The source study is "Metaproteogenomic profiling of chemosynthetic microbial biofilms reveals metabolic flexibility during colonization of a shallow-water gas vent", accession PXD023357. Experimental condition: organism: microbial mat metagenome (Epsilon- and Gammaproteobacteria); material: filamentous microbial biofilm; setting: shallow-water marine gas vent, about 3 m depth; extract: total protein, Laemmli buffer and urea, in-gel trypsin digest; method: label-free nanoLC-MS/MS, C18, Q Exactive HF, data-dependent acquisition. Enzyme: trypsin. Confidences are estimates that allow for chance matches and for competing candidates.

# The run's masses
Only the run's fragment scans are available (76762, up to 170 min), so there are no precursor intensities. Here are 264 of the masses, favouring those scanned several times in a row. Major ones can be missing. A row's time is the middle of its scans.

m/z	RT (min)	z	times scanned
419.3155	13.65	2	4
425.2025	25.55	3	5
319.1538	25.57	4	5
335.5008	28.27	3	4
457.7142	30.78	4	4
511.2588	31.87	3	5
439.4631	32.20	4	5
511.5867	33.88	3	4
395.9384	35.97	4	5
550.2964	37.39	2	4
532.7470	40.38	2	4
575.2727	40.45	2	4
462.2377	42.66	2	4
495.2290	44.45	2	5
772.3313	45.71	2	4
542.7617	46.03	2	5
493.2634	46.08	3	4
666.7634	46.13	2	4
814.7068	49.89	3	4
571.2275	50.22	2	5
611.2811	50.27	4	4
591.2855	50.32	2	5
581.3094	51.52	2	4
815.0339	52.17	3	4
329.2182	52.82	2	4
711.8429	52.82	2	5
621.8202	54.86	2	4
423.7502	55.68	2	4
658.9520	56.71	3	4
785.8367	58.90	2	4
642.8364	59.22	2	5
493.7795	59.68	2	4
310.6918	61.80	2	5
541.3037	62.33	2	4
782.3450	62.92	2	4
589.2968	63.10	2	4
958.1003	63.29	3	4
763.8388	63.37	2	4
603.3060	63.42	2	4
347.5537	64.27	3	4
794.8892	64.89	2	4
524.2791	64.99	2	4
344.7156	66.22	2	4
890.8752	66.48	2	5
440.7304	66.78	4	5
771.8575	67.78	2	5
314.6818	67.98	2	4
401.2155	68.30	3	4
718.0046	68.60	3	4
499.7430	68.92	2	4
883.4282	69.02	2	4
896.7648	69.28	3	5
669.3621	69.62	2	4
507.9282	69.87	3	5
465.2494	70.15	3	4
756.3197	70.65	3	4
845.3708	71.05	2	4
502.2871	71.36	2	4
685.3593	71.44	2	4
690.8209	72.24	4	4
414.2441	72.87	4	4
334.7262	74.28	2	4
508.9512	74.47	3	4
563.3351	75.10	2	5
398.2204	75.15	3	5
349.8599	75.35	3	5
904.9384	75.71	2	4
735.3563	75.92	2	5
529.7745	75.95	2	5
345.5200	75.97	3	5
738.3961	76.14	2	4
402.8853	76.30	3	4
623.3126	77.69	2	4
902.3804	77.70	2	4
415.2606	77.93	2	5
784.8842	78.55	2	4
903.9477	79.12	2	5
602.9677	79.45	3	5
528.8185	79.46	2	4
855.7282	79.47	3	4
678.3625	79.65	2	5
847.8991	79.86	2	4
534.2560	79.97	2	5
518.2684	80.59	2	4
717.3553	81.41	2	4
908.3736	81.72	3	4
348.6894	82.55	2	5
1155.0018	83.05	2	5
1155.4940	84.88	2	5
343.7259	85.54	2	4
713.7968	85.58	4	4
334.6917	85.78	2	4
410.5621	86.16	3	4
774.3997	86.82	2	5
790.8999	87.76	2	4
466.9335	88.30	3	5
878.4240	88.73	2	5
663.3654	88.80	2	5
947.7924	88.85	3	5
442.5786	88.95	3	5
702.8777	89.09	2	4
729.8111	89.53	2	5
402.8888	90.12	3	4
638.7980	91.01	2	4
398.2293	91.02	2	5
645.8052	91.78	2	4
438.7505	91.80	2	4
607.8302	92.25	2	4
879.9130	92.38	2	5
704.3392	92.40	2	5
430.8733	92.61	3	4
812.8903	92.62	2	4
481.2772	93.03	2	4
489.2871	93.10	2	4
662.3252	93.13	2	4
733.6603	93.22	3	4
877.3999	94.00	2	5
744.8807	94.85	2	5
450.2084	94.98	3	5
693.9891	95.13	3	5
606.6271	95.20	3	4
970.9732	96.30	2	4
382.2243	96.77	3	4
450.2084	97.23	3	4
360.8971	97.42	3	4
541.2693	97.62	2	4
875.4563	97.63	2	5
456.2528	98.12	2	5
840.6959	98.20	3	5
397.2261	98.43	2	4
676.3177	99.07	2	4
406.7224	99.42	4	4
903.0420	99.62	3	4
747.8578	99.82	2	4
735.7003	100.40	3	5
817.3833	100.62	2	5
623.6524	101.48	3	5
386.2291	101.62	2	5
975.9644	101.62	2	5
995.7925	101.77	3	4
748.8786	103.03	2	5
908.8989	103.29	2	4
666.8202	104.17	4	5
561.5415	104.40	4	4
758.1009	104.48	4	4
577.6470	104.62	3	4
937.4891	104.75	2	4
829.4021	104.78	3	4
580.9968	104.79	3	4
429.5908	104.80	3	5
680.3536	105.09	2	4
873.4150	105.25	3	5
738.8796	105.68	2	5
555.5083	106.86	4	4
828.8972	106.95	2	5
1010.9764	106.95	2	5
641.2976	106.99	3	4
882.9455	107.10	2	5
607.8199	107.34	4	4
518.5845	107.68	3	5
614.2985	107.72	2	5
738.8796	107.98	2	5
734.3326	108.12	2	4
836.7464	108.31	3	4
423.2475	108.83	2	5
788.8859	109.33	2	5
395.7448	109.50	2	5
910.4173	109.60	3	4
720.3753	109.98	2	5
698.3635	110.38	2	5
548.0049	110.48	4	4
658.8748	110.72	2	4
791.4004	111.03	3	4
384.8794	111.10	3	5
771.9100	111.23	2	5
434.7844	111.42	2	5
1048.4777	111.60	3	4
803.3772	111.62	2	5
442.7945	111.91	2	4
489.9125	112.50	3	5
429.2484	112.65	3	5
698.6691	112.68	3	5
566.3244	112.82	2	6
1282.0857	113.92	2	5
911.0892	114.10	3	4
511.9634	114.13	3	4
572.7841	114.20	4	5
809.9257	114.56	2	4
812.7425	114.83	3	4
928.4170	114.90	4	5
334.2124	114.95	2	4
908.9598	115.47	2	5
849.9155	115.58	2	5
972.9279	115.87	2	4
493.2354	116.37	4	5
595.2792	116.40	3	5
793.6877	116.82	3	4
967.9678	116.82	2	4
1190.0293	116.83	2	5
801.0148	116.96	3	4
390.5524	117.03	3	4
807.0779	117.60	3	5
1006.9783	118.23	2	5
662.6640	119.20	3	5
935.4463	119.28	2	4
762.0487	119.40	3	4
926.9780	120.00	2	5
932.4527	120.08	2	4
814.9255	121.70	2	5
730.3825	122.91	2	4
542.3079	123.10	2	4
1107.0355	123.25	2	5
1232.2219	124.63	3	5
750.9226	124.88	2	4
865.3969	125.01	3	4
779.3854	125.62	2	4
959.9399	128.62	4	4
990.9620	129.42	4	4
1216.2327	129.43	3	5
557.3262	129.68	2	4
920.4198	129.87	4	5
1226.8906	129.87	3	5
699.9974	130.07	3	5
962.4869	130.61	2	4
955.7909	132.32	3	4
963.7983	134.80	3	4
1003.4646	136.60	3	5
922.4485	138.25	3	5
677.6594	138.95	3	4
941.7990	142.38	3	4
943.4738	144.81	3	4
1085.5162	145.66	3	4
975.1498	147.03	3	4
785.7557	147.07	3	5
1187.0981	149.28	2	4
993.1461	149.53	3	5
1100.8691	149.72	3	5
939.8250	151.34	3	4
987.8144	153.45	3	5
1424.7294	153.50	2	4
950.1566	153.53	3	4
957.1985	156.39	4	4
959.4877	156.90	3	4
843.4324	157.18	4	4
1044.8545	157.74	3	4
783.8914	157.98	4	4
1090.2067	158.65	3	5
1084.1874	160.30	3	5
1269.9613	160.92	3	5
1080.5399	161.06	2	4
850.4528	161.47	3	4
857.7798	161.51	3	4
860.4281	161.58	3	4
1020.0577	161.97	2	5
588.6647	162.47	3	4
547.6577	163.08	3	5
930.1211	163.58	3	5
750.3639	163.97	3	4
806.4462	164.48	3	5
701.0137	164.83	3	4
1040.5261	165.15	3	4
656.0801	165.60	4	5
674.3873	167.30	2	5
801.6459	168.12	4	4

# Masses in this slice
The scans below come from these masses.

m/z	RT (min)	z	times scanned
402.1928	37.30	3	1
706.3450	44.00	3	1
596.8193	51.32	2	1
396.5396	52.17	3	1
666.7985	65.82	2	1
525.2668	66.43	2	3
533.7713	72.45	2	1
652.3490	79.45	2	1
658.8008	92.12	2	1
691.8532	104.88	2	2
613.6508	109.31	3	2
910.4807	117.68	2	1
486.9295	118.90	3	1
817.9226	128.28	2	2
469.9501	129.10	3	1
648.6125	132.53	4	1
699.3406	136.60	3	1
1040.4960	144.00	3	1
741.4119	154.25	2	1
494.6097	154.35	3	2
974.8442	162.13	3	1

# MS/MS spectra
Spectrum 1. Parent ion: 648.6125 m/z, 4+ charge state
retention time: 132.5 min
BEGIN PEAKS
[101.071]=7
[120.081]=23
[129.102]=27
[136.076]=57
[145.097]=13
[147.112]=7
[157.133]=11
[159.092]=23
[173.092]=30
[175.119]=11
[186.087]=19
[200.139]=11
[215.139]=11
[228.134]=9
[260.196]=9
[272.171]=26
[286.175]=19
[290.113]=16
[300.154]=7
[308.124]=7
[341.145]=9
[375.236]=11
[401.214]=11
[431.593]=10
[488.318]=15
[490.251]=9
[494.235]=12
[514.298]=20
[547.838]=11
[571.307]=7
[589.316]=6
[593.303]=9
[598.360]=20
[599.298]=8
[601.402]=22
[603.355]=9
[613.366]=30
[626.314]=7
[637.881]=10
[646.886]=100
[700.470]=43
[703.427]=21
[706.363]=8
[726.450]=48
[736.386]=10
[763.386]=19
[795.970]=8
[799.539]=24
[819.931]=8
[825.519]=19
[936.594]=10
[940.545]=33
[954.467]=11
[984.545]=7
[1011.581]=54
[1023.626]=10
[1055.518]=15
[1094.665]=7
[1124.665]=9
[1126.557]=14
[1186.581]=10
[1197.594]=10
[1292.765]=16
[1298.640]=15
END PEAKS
Proposed peptide: LKETTWGGQGQLPTASHVVLILSR (99%)
Peaks accounted for: 175.12 (y1 +R), 375.24 (y3 +LS), 488.32 (y4 +I), 601.40 (y5 +L), 700.47 (y6 +V), 799.54 (y7 +V), 936.59 (y8 +H), 1023.63 (y9 +S), 1094.67 (y10 +A), 547.84 (y10 2+), 598.36 (y11 2+ +T), 1292.77 (y12 +P), 646.89 (y12 2+), 431.59 (y12 3+), 703.43 (y13 2+ +L), 795.97 (y15 2+ +GQ), 1186.58 (b11), 637.88 (y12-H2O 2+), 494.24 (int(PTASH)), 593.30 (int(PTASHV)), 101.07 (Imm-Q), 159.09 (Imm-W)

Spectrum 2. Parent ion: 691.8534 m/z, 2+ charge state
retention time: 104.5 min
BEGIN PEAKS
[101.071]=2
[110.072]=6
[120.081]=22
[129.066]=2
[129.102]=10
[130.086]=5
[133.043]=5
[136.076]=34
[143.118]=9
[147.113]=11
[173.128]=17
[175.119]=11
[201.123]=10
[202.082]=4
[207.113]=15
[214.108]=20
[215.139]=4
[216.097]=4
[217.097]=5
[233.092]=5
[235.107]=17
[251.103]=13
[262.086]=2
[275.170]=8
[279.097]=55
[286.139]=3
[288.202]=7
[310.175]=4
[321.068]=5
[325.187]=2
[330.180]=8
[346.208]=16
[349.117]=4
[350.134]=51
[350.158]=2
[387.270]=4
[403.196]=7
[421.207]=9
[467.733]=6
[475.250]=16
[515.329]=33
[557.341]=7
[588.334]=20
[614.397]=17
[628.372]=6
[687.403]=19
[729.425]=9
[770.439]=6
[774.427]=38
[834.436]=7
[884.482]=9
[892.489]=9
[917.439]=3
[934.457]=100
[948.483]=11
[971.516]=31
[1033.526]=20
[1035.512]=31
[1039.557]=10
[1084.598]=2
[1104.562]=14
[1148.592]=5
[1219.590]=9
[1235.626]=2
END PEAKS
Proposed peptide: FSISNM(ox)VIEAGAK (99%)
Peaks accounted for: 147.11 (y1 +K), 275.17 (y3 +GA), 346.21 (y4 +A), 475.25 (y5 +E), 588.33 (y6 +I), 687.40 (y7 +V), 834.44 (y8 +M(ox)), 948.48 (y9 +N), 1035.51 (y10 +S), 1148.59 (y11 +I), 1235.63 (y12 +S), 235.11 (b2 +FS), 129.10 (y1-H2O), 130.09 (y1-NH3), 201.12 (y2-NH3), 770.44 (y8-CH4SO), 884.48 (y9-CH4SO), 971.52 (y10-CH4SO), 1084.60 (y11-CH4SO), 217.10 (b2-H2O), 330.18 (b3-H2O), 207.11 (a2), 349.12 (int(SNM(ox))), 120.08 (Imm-F)

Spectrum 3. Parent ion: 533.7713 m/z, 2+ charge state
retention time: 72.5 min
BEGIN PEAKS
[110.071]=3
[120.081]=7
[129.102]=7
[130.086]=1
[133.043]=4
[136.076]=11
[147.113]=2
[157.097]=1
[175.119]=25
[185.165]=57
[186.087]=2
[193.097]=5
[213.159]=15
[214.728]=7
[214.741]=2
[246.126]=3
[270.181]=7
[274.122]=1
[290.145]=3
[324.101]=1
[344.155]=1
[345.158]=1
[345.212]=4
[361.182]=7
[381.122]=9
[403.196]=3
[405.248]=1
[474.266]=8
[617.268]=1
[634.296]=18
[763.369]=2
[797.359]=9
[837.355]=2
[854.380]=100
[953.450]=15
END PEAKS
Proposed peptide: IVGYC(cam)IADR (99%)
Peaks accounted for: 175.12 (y1 +R), 290.15 (y2 +D), 361.18 (y3 +A), 474.27 (y4 +I), 634.30 (y5 +C(cam)), 797.36 (y6 +Y), 854.38 (y7 +G), 953.45 (y8 +V), 213.16 (b2 +IV), 270.18 (b3 +G), 344.16 (y3-NH3), 617.27 (y5-NH3), 837.36 (y7-NH3), 185.17 (a2), 129.10 (int(VG-CO)), 157.10 (int(VG)), 246.13 (int(C(cam)I-CO)), 274.12 (int(C(cam)I)), 324.10 (int(YC(cam))), 345.16 (int(C(cam)IA)), 381.12 (int(GYC(cam))), 133.04 (Imm-C(cam)), 136.08 (Imm-Y)

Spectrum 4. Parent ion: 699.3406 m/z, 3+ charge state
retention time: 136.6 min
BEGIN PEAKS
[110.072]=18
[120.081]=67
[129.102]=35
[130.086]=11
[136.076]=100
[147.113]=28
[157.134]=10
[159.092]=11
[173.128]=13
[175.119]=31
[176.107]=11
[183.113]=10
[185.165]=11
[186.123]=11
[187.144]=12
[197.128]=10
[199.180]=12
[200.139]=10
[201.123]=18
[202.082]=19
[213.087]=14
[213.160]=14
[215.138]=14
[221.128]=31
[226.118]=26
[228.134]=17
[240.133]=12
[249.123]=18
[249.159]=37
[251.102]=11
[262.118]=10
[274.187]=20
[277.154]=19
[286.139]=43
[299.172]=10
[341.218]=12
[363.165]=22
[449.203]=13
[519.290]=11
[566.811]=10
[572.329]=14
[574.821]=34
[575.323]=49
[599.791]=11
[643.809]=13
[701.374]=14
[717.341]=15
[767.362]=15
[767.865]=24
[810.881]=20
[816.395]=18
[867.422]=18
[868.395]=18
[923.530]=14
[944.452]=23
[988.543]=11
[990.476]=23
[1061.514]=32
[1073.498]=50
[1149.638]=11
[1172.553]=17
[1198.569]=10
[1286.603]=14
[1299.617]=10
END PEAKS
Proposed peptide: none found

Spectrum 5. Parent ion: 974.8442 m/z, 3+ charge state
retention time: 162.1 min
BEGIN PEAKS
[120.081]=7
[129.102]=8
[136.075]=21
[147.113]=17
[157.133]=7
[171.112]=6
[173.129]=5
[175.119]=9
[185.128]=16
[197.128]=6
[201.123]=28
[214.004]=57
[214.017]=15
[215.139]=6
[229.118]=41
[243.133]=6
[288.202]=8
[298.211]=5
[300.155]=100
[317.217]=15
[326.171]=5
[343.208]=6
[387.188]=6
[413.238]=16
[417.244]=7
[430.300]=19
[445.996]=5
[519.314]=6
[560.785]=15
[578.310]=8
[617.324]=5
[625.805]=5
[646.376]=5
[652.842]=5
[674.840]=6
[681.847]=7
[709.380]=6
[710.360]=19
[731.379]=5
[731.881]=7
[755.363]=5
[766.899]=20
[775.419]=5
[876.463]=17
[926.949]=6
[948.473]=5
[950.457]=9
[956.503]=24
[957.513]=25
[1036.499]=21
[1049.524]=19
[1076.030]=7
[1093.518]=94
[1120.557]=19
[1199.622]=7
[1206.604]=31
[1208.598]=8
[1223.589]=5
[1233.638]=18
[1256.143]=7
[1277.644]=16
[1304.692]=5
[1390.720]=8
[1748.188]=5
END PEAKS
Proposed peptide: DIALPVLHMPQM(ox)VALALGC(cam)TESEIGLK (55%); DIALPVLHM(ox)PQMVALALGC(cam)TESEIGLK (40%)
Peaks accounted for, taking the likeliest candidate: 147.11 (y1 +K), 317.22 (y3 +GL), 430.30 (y4 +I), 646.38 (y6 +SE), 775.42 (y7 +E), 876.46 (y8 +T), 1036.50 (y9 +C(cam)), 1093.52 (y10 +G), 1206.60 (y11 +L), 1277.64 (y12 +A), 1390.72 (y13 +L), 229.12 (b2 +DI), 300.16 (b3 +A), 413.24 (b4 +L), 681.85 (b12 2+), 731.38 (b13 2+ +V), 766.90 (b14 2+ +A), 129.10 (y1-H2O), 201.12 (a2), 157.13 (int(IA-CO)), 171.11 (int(VA)), 185.13 (int(IA)), 197.13 (int(PV)), 215.14 (int(EI-CO)), 243.13 (int(EI)), 298.21 (int(IAL)), 387.19 (int(SEIG)), 578.31 (int(PVLHM)), 731.88 (b13 2+ isotope)

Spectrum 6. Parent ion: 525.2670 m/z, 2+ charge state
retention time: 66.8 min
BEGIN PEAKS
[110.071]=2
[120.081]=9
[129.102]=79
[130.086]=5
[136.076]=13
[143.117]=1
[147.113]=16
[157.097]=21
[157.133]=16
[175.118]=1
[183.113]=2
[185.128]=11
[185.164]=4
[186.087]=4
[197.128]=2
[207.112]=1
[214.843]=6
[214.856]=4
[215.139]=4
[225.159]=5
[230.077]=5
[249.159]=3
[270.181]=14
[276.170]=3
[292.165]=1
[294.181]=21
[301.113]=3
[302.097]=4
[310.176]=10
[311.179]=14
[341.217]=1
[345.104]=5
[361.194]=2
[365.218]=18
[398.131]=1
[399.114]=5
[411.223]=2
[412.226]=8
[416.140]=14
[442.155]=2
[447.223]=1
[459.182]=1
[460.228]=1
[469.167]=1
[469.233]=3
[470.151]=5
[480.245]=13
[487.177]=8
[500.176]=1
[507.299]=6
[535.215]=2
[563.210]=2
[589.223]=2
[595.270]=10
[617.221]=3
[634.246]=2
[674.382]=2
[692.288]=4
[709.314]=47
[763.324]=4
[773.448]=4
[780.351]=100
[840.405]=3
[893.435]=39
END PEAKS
Proposed peptide: no peptide assigned

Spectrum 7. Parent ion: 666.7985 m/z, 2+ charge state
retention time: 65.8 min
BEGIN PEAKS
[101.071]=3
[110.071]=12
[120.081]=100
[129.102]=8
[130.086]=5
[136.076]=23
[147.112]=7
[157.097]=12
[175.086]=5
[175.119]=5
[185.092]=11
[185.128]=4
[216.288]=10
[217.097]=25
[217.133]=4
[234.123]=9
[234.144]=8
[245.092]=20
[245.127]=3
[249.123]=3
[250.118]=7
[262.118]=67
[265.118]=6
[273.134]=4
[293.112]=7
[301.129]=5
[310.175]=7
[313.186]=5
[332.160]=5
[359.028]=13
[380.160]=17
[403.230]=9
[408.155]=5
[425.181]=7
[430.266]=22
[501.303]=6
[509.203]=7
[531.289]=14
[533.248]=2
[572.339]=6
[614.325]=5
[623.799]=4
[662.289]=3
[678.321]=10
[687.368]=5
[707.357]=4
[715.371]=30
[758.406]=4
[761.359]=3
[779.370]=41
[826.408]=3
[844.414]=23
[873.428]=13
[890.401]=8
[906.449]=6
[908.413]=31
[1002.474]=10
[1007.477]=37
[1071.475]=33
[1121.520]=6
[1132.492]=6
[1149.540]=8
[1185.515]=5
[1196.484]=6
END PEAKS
Proposed peptide: FNYETM(ox)QRID (99%)
Peaks accounted for: 403.23 (y3 +RID), 531.29 (y4 +Q), 678.32 (y5 +M(ox)), 779.37 (y6 +T), 908.41 (y7 +E), 1071.48 (y8 +Y), 1185.52 (y9 +N), 262.12 (b2 +FN), 425.18 (b3 +Y), 614.33 (y5-CH4SO), 715.37 (y6-CH4SO), 761.36 (y6-H2O), 844.41 (y7-CH4SO), 890.40 (y7-H2O), 1007.48 (y8-CH4SO), 1121.52 (y9-CH4SO), 245.09 (b2-NH3), 408.16 (b3-NH3), 234.12 (a2), 265.12 (int(YE-CO)), 293.11 (int(YE)), 533.25 (int(TM(ox)QR)), 101.07 (Imm-Q), 120.08 (Imm-F), 136.08 (Imm-Y)

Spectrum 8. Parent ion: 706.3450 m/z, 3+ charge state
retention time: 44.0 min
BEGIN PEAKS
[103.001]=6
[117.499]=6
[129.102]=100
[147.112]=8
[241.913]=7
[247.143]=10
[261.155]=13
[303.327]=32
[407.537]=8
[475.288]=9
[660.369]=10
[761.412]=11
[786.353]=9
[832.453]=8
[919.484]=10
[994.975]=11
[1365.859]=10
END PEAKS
Proposed peptide: KYSDYKNNSNAATNATLNK (90%)
Peaks accounted for: 147.11 (y1 +K), 261.16 (y2 +N), 475.29 (y4 +TL), 660.37 (y6 +NA), 761.41 (y7 +T), 832.45 (y8 +A), 994.98 (y18 2+), 786.35 (b14 2+), 129.10 (y1-H2O)

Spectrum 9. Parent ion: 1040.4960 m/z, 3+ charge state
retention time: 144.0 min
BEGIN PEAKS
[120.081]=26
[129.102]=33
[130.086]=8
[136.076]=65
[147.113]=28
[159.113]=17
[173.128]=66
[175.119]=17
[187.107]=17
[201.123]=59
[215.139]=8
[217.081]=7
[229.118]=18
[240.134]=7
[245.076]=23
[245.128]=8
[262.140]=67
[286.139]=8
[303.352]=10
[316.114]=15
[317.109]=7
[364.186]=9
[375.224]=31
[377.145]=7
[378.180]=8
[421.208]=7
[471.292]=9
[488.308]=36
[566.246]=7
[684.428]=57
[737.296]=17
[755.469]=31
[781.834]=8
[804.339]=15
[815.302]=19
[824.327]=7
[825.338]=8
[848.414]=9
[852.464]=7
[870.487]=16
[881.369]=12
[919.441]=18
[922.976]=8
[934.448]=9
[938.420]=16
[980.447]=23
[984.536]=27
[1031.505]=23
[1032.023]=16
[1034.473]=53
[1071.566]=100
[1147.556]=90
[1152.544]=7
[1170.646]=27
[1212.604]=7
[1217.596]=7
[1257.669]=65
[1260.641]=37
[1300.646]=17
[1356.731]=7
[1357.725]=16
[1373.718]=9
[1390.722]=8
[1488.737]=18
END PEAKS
Proposed peptide: TVYSDAELKEYM(ox)DEAVSVSNDAPVLIDK with an M+2 precursor (90%)
Peaks accounted for: 147.11 (y1 +K), 262.14 (y2 +D), 375.22 (y3 +I), 488.31 (y4 +L), 684.43 (y6 +PV), 755.47 (y7 +A), 870.49 (y8 +D), 984.54 (y9 +N), 1071.57 (y10 +S), 1170.65 (y11 +V), 1257.67 (y12 +S), 1356.73 (y13 +V), 201.12 (b2 +TV), 364.19 (b3 +Y), 566.25 (b5 +SD), 129.10 (y1-H2O), 130.09 (y1-NH3), 173.13 (a2), 159.11 (int(VS-CO)), 187.11 (int(VS)), 217.08 (int(DE-CO)), 229.12 (int(ID)), 245.08 (int(DE)), 316.11 (int(DAE)), 317.11 (int(SND)), 421.21 (int(KEY)), 136.08 (Imm-Y), 1357.73 (y13 isotope)

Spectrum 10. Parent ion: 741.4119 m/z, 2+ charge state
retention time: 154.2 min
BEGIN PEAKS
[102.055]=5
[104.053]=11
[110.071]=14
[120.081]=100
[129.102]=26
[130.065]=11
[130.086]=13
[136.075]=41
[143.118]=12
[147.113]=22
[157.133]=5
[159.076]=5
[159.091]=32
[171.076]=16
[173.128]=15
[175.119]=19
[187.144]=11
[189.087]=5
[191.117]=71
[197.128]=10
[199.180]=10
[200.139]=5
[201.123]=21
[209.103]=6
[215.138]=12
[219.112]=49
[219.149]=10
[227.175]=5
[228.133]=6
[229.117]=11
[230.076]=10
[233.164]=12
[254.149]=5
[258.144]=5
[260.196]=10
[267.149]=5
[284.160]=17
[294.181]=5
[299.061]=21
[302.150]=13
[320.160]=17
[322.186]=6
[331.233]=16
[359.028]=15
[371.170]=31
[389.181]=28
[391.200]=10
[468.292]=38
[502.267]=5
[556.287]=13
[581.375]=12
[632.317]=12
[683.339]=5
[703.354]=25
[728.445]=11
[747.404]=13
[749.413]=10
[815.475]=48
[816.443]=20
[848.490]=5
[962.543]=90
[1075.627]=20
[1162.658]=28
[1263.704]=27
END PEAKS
Proposed peptide: AFTSIFSFIHALK (99%)
Peaks accounted for: 147.11 (y1 +K), 260.20 (y2 +L), 331.23 (y3 +A), 468.29 (y4 +H), 581.38 (y5 +I), 728.45 (y6 +F), 815.48 (y7 +S), 962.54 (y8 +F), 1075.63 (y9 +I), 1162.66 (y10 +S), 1263.70 (y11 +T), 219.11 (b2 +AF), 320.16 (b3 +T), 129.10 (y1-H2O), 130.09 (y1-NH3), 302.15 (b3-H2O), 389.18 (b4-H2O), 502.27 (b5-H2O), 191.12 (a2), 171.08 (int(TS-H2O)), 173.13 (int(SI-CO)), 189.09 (int(TS)), 201.12 (int(SI)), 209.10 (int(HA)), 322.19 (int(IHA)), 110.07 (Imm-H), 120.08 (Imm-F)

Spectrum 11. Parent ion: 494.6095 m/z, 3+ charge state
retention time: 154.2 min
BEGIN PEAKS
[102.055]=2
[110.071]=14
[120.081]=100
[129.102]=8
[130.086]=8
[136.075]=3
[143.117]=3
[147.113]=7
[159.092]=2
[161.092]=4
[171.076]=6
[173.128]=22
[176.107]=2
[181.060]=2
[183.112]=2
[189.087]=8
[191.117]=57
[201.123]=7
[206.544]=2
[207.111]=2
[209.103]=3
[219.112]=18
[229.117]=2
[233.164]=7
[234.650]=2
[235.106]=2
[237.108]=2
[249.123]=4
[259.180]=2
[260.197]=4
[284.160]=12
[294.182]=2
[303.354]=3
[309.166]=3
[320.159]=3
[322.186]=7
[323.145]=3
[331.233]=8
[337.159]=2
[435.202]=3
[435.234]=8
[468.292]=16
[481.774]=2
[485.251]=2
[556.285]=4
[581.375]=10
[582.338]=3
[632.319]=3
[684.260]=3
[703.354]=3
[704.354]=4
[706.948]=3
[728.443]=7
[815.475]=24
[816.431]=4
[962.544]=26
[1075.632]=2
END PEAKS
The same neutral mass as scan 10, in a different charge state and at about the same time. Recurring here: that scan's y2, y3, y4, y5, y6, y7, y8 and y9.
Proposed peptide: AFTSIFSFIHALK (99%)
Peaks accounted for: 147.11 (y1 +K), 260.20 (y2 +L), 331.23 (y3 +A), 468.29 (y4 +H), 234.65 (y4 2+), 581.38 (y5 +I), 728.44 (y6 +F), 815.48 (y7 +S), 962.54 (y8 +F), 481.77 (y8 2+), 1075.63 (y9 +I), 219.11 (b2 +AF), 320.16 (b3 +T), 129.10 (y1-H2O), 130.09 (y1-NH3), 191.12 (a2), 161.09 (int(TS-CO)), 171.08 (int(TS-H2O)), 173.13 (int(SI-CO)), 183.11 (int(SI-H2O)), 189.09 (int(TS)), 201.12 (int(SI)), 207.11 (int(FS-CO)), 209.10 (int(HA)), 235.11 (int(FS)), 249.12 (int(FT)), 322.19 (int(IHA)), 485.25 (int(SFIH)), 110.07 (Imm-H), 120.08 (Imm-F)

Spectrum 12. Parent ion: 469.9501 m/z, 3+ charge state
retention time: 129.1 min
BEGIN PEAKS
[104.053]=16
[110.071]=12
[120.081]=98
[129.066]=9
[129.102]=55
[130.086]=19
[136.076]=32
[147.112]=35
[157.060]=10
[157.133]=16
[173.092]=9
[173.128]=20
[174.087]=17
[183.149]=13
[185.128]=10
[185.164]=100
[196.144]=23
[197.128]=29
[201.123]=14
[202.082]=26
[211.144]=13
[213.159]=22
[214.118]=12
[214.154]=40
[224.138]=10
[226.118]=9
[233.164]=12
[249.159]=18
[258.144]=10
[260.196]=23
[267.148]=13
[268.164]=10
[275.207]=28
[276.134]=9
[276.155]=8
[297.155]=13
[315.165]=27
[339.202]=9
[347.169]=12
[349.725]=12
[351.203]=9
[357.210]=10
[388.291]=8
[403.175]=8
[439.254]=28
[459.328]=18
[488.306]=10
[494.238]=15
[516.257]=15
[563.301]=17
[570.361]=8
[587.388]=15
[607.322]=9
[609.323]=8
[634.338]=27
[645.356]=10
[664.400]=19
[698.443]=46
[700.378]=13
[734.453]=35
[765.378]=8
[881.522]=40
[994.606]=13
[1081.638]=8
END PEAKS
Proposed peptide: LVNSLFFQAIKK (80%); LVNSLFFQALKK (20%)
Peaks accounted for, taking the likeliest candidate: 147.11 (y1 +K), 275.21 (y2 +K), 388.29 (y3 +I), 459.33 (y4 +A), 587.39 (y5 +Q), 734.45 (y6 +F), 881.52 (y7 +F), 994.61 (y8 +L), 1081.64 (y9 +S), 213.16 (b2 +LV), 129.10 (y1-H2O), 130.09 (y1-NH3), 570.36 (y5-NH3), 185.16 (a2), 297.16 (int(NSL-H2O)), 315.17 (int(NSL)), 347.17 (int(FQA)), 494.24 (int(FFQA)), 120.08 (Imm-F)
Probable co-eluting peptide: LATALATMASSIEK (3+), giving 185.13 (b2), 276.16 (y2), 357.21 (b4), 563.30 (y5), 634.34 (y6), 765.38 (y7)

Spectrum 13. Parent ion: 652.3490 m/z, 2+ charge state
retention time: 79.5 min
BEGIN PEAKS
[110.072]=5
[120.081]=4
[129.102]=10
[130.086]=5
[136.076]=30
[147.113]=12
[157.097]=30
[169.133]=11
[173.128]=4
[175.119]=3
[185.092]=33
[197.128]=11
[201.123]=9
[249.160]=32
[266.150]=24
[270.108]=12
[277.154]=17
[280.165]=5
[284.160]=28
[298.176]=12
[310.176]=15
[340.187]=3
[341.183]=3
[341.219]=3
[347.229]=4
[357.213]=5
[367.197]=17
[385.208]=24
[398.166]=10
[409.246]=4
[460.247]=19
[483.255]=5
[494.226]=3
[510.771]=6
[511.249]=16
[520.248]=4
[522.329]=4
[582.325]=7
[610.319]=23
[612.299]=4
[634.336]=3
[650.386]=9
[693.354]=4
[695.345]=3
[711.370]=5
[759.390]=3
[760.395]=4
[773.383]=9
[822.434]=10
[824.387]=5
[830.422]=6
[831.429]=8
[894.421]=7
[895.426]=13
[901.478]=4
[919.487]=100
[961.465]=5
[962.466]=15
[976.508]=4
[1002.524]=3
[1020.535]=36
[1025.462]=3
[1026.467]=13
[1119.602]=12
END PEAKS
Proposed peptide: SPVTPGDQLVYK (99%)
Peaks accounted for: 147.11 (y1 +K), 310.18 (y2 +Y), 409.25 (y3 +V), 522.33 (y4 +L), 650.39 (y5 +Q), 822.43 (y7 +GD), 919.49 (y8 +P), 460.25 (y8 2+), 1020.54 (y9 +T), 510.77 (y9 2+), 1119.60 (y10 +V), 185.09 (b2 +SP), 284.16 (b3 +V), 385.21 (b4 +T), 129.10 (y1-H2O), 130.09 (y1-NH3), 901.48 (y8-H2O), 1002.52 (y9-H2O), 266.15 (b3-H2O), 367.20 (b4-H2O), 976.51 (b10-H2O), 157.10 (a2), 357.21 (a4), 169.13 (int(PV-CO)), 173.13 (int(VT-CO)), 197.13 (int(PV)), 201.12 (int(VT)), 270.11 (int(PGD)), 280.17 (int(PVT-H2O)), 298.18 (int(PVT)), 341.22 (int(QLV)), 398.17 (int(PGDQ)), 511.25 (int(PGDQL)), 610.32 (int(PGDQLV)), 136.08 (Imm-Y)

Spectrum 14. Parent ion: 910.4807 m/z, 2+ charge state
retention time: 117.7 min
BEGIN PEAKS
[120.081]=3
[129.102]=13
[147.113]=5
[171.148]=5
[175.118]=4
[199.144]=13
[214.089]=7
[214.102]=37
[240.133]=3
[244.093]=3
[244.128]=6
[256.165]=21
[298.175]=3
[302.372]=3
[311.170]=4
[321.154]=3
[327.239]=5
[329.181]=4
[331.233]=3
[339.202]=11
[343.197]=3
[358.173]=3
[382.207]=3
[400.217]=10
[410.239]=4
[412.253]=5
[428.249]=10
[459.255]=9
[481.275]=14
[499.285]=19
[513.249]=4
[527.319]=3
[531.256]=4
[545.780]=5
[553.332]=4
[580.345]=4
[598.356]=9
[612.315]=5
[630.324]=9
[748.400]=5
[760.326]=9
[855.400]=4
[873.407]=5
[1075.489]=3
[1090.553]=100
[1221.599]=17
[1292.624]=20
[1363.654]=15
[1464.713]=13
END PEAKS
Proposed peptide: VVGVTAAMPSGTGMSAAIAK with an M+1 precursor (98%)
Peaks accounted for: 147.11 (y1 +K), 331.23 (y3 +IA), 748.40 (y8), 1090.55 (y12), 545.78 (y12 2+), 1221.60 (y13 +M), 1292.62 (y14 +A), 1464.71 (y16 +TA), 199.14 (b2 +VV), 256.17 (b3 +G), 527.32 (b6 +VTA), 598.36 (b7 +A), 129.10 (y1-H2O), 580.35 (b7-H2O), 171.15 (a2), 244.13 (int(TAA)), 329.18 (int(GVTA)), 343.20 (int(VTAA))

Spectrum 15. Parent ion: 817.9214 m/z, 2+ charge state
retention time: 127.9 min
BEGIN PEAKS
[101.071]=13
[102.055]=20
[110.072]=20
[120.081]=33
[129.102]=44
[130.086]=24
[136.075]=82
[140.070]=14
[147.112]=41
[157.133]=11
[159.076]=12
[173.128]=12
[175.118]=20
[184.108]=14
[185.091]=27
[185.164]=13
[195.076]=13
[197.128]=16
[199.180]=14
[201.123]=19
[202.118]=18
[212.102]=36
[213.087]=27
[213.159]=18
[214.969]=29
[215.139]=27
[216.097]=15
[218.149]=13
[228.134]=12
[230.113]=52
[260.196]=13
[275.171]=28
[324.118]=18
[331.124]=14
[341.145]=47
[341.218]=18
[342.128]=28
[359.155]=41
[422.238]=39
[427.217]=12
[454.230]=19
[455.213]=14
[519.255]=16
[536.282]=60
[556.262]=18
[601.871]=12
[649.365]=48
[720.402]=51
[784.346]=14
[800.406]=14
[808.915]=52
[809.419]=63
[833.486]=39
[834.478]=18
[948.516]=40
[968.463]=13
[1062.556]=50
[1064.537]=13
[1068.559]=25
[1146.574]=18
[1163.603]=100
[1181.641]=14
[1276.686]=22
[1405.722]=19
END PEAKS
Proposed peptide: QTEITNDLALNFGAK (99%)
Peaks accounted for: 147.11 (y1 +K), 218.15 (y2 +A), 275.17 (y3 +G), 422.24 (y4 +F), 536.28 (y5 +N), 649.37 (y6 +L), 720.40 (y7 +A), 833.49 (y8 +L), 948.52 (y9 +D), 1062.56 (y10 +N), 1163.60 (y11 +T), 1276.69 (y12 +I), 1405.72 (y13 +E), 230.11 (b2 +QT), 359.16 (b3 +E), 129.10 (y1-H2O), 130.09 (y1-NH3), 201.12 (y2-NH3), 519.26 (y5-NH3), 1146.57 (y11-NH3), 212.10 (b2-H2O), 213.09 (b2-NH3), 341.15 (b3-H2O), 342.13 (b3-NH3), 454.23 (b4-H2O), 455.21 (b4-NH3), 556.26 (b5-NH3), 784.35 (b7-H2O), 968.46 (b9-H2O), 101.07 (a1), 202.12 (a2), 808.92 (parent-H2O 2+), 197.13 (int(IT-H2O)), 215.14 (int(IT)), 216.10 (int(TN)), 228.13 (int(LN)), 331.12 (int(TND)), 102.06 (Imm-E), 120.08 (Imm-F), 809.42 (parent-H2O 2+ isotope)

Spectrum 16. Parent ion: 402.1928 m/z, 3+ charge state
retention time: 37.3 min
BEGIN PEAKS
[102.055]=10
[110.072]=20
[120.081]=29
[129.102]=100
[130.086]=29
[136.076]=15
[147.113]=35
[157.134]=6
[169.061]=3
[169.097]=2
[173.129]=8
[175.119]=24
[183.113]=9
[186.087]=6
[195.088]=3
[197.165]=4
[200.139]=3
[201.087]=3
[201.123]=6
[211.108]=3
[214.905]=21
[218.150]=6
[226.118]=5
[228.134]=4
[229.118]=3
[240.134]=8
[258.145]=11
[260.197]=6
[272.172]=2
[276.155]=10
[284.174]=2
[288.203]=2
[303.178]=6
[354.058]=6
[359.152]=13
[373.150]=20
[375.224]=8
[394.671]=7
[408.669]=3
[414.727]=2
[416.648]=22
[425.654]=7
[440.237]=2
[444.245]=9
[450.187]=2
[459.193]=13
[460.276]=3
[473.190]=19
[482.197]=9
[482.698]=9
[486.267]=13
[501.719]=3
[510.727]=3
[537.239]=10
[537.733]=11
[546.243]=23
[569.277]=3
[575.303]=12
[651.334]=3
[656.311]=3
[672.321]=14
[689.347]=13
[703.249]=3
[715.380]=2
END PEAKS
Proposed peptide: IAGHAQEAEIK plus a calcium ion in place of two protons (+37.947 Da), site not determined (90%)
Peaks accounted for: 147.11 (y1 +K), 260.20 (y2 +I), 460.28 (y4 +AE), 510.73 (y9 2+), 546.24 (y10 2+ +A), 373.15 (b7 2+), 408.67 (b8 2+ +A), 473.19 (b9 2+ +E), 129.10 (y1-H2O), 130.09 (y1-NH3), 501.72 (y9-H2O 2+), 537.24 (y10-H2O 2+), 537.73 (y10-NH3 2+), 157.13 (a2), 102.06 (Imm-E), 110.07 (Imm-H)

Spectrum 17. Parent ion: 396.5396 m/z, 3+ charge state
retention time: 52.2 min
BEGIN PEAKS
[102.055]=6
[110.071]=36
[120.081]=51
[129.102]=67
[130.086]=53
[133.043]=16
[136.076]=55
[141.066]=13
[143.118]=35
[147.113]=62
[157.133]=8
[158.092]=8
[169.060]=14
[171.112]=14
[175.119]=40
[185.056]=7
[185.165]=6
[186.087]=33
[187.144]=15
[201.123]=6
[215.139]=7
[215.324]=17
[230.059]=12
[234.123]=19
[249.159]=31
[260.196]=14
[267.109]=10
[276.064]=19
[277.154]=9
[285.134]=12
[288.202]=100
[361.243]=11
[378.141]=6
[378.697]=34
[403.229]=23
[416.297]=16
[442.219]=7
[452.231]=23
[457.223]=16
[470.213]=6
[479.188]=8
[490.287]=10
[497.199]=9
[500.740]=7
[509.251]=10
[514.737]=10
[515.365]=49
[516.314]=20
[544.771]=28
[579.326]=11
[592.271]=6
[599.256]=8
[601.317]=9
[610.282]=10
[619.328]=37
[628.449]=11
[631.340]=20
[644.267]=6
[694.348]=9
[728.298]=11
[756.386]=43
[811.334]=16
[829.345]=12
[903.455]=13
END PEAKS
Proposed peptide: VANFHEETLK (99%)
Peaks accounted for: 147.11 (y1 +K), 260.20 (y2 +L), 361.24 (y3 +T), 490.29 (y4 +E), 619.33 (y5 +E), 756.39 (y6 +H), 378.70 (y6 2+), 903.46 (y7 +F), 452.23 (y7 2+), 509.25 (y8 2+ +N), 544.77 (y9 2+ +A), 171.11 (b2 +VA), 129.10 (y1-H2O), 130.09 (y1-NH3), 601.32 (y5-H2O), 500.74 (y8-NH3 2+), 143.12 (a2), 470.21 (int(ANFH)), 497.20 (int(HEET)), 102.06 (Imm-E), 110.07 (Imm-H), 120.08 (Imm-F)

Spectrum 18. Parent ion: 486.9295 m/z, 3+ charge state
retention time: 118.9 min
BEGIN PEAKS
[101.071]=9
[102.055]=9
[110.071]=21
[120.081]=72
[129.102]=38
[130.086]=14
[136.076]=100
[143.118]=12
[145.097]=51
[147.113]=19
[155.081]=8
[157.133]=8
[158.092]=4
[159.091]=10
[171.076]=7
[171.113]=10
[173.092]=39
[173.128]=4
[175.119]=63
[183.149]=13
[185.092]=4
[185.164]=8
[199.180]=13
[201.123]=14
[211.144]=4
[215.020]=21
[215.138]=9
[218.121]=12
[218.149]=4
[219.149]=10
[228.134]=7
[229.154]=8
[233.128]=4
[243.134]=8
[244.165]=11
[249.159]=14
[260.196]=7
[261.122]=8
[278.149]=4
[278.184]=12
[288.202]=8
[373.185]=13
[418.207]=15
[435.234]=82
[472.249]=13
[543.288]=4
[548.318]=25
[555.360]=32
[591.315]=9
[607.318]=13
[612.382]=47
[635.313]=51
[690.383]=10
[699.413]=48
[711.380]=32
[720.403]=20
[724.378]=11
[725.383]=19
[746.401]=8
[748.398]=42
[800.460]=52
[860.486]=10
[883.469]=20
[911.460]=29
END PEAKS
Proposed peptide: TRDVYLYLPYR (99%)
Peaks accounted for: 175.12 (y1 +R), 435.23 (y3 +PY), 218.12 (y3 2+), 548.32 (y4 +L), 711.38 (y5 +Y), 373.19 (b3 +TRD), 472.25 (b4 +V), 635.31 (b5 +Y), 748.40 (b6 +L), 911.46 (b7 +Y), 158.09 (y1-NH3), 418.21 (y3-NH3), 607.32 (a5), 720.40 (a6), 883.47 (a7), 136.08 (Imm-Y)

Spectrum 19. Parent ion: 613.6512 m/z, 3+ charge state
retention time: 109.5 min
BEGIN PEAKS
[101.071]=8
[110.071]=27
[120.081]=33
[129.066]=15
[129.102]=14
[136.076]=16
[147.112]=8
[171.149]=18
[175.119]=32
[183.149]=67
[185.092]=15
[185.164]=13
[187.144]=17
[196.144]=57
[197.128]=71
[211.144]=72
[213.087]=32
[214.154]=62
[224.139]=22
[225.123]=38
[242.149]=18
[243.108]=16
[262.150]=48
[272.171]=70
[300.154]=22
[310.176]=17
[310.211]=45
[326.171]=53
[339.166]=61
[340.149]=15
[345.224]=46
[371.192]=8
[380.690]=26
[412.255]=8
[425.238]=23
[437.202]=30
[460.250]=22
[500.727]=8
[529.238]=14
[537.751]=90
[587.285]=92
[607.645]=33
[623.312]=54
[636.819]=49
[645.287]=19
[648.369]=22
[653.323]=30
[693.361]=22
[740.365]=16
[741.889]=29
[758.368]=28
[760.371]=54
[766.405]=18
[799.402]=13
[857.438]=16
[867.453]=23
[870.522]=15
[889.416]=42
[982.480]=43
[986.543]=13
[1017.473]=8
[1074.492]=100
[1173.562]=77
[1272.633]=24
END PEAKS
Proposed peptide: QLDPLVIGQDHYDVAR (99%)
Peaks accounted for: 175.12 (y1 +R), 345.22 (y3 +VA), 460.25 (y4 +D), 623.31 (y5 +Y), 760.37 (y6 +H), 380.69 (y6 2+), 1173.56 (y10), 587.29 (y10 2+), 1272.63 (y11 +V), 636.82 (y11 2+), 693.36 (y12 2+ +L), 741.89 (y13 2+ +P), 799.40 (y14 2+ +D), 242.15 (b2 +QL), 224.14 (b2-H2O), 225.12 (b2-NH3), 339.17 (b3-H2O), 340.15 (b3-NH3), 437.20 (b4-NH3), 648.37 (b6-H2O), 101.07 (a1), 214.15 (a2), 607.65 (parent-H2O 3+), 183.15 (int(PL-CO)), 185.09 (int(DP-CO)), 211.14 (int(PL)), 213.09 (int(DP)), 310.21 (int(PLV)), 326.17 (int(LDP)), 425.24 (int(DPLV)), 110.07 (Imm-H), 136.08 (Imm-Y)

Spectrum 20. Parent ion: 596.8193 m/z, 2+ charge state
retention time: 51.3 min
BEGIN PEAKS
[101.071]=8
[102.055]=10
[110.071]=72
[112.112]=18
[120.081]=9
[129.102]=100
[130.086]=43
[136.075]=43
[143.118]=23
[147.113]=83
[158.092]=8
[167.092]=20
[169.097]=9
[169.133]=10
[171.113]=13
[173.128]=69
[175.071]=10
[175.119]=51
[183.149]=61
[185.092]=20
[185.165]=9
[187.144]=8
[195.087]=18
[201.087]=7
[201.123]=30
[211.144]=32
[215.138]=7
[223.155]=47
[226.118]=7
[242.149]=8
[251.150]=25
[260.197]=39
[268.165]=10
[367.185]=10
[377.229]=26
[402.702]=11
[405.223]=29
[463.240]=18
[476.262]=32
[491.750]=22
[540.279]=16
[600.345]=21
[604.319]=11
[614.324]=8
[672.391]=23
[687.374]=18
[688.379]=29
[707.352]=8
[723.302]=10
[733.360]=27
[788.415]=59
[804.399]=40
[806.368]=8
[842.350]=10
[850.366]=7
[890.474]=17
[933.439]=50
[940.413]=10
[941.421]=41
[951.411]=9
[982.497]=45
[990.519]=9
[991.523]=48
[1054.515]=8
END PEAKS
Proposed peptide: unknown

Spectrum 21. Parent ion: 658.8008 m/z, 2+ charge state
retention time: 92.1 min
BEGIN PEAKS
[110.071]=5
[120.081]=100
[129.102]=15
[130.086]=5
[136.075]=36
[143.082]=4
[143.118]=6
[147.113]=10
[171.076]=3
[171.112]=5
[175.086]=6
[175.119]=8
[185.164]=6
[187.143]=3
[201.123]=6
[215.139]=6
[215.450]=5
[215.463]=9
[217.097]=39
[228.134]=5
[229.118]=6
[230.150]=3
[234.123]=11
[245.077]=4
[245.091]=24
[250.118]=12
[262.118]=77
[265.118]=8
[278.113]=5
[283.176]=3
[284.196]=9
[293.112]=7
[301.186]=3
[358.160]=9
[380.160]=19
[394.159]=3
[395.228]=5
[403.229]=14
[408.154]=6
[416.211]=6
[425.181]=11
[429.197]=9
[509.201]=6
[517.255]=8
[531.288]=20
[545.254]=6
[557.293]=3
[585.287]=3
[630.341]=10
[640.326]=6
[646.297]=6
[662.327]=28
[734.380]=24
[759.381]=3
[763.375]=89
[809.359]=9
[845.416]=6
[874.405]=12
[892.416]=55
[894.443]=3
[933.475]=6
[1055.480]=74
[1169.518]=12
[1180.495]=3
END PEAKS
Relative to scan 7, this peptide measures about 16.00 Da lighter. Recurring here: that scan's b2, b3, y3 and y4. Shifted by that mass: scan 7's y5 to 662.33, y6 to 763.38, y7 to 892.42, y8 to 1055.48, y9 to 1169.52.
Proposed peptide: FNYETMQRID (99%)
Peaks accounted for: 403.23 (y3 +RID), 531.29 (y4 +Q), 662.33 (y5 +M), 763.38 (y6 +T), 892.42 (y7 +E), 1055.48 (y8 +Y), 1169.52 (y9 +N), 262.12 (b2 +FN), 425.18 (b3 +Y), 229.12 (y2-H2O), 874.41 (y7-H2O), 245.09 (b2-NH3), 408.15 (b3-NH3), 234.12 (a2), 250.12 (int(NY-CO)), 265.12 (int(YE-CO)), 278.11 (int(NY)), 293.11 (int(YE)), 394.16 (int(YET)), 517.26 (int(TMQR)), 120.08 (Imm-F), 136.08 (Imm-Y)

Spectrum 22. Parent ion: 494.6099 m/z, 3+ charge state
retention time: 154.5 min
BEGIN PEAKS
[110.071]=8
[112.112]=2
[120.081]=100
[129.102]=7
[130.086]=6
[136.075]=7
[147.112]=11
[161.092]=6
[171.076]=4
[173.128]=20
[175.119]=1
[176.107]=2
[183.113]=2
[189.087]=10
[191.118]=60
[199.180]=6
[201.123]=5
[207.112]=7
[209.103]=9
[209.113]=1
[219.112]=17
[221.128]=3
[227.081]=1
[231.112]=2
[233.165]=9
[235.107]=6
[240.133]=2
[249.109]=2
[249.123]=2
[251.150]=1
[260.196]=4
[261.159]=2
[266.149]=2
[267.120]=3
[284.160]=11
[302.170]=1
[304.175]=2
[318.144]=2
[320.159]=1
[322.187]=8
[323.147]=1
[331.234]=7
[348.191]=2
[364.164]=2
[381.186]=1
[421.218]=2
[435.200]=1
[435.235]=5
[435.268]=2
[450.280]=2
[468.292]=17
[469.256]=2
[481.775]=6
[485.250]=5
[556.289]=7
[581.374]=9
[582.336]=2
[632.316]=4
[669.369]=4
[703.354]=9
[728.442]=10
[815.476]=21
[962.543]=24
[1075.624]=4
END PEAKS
Same precursor as scan 11 and at about the same time. Recurring here: that scan's y3, y4, y5, y6, y7, y8, y8 2+ and y9.
Proposed peptide: AFTSIFSFIHALK (99%)
Peaks accounted for: 147.11 (y1 +K), 260.20 (y2 +L), 331.23 (y3 +A), 468.29 (y4 +H), 581.37 (y5 +I), 728.44 (y6 +F), 815.48 (y7 +S), 962.54 (y8 +F), 481.78 (y8 2+), 1075.62 (y9 +I), 219.11 (b2 +AF), 320.16 (b3 +T), 129.10 (y1-H2O), 130.09 (y1-NH3), 450.28 (y4-H2O), 191.12 (a2), 161.09 (int(TS-CO)), 171.08 (int(TS-H2O)), 173.13 (int(SI-CO)), 183.11 (int(SI-H2O)), 189.09 (int(TS)), 201.12 (int(SI)), 207.11 (int(FS-CO)), 209.10 (int(HA)), 221.13 (int(FT-CO)), 231.11 (int(FT-H2O)), 233.17 (int(IF-CO)), 235.11 (int(FS)), 249.12 (int(FT)), 251.15 (int(IH)), 261.16 (int(IF)), 284.16 (int(TSI-H2O)), 302.17 (int(TSI)), 322.19 (int(IHA)), 348.19 (int(SIF)), 435.27 (int(IHAL)), 469.26 (int(FIHA)), 485.25 (int(SFIH)), 110.07 (Imm-H), 120.08 (Imm-F)

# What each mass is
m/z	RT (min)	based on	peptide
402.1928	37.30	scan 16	IAGHAQEAEIK plus a calcium ion in place of two protons (+37.947 Da), site not determined
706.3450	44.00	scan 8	KYSDYKNNSNAATNATLNK
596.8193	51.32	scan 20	unlabelled
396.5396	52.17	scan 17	VANFHEETLK
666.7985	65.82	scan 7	FNYETM(ox)QRID
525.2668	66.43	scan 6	unlabelled
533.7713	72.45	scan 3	IVGYC(cam)IADR
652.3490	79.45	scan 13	SPVTPGDQLVYK
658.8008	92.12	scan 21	FNYETMQRID
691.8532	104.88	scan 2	FSISNM(ox)VIEAGAK
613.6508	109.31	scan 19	QLDPLVIGQDHYDVAR
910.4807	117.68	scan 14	VVGVTAAMPSGTGMSAAIAK with an M+1 precursor
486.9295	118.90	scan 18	TRDVYLYLPYR
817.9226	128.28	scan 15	QTEITNDLALNFGAK
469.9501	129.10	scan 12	LVNSLFFQAIKK (I or L uncertain)
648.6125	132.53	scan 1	LKETTWGGQGQLPTASHVVLILSR
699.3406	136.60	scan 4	unlabelled
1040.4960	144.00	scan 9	TVYSDAELKEYM(ox)DEAVSVSNDAPVLIDK with an M+2 precursor
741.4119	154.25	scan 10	AFTSIFSFIHALK
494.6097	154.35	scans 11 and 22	AFTSIFSFIHALK
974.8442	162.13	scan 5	DIALPVLHMPQM(ox)VALALGC(cam)TESEIGLK (site uncertain)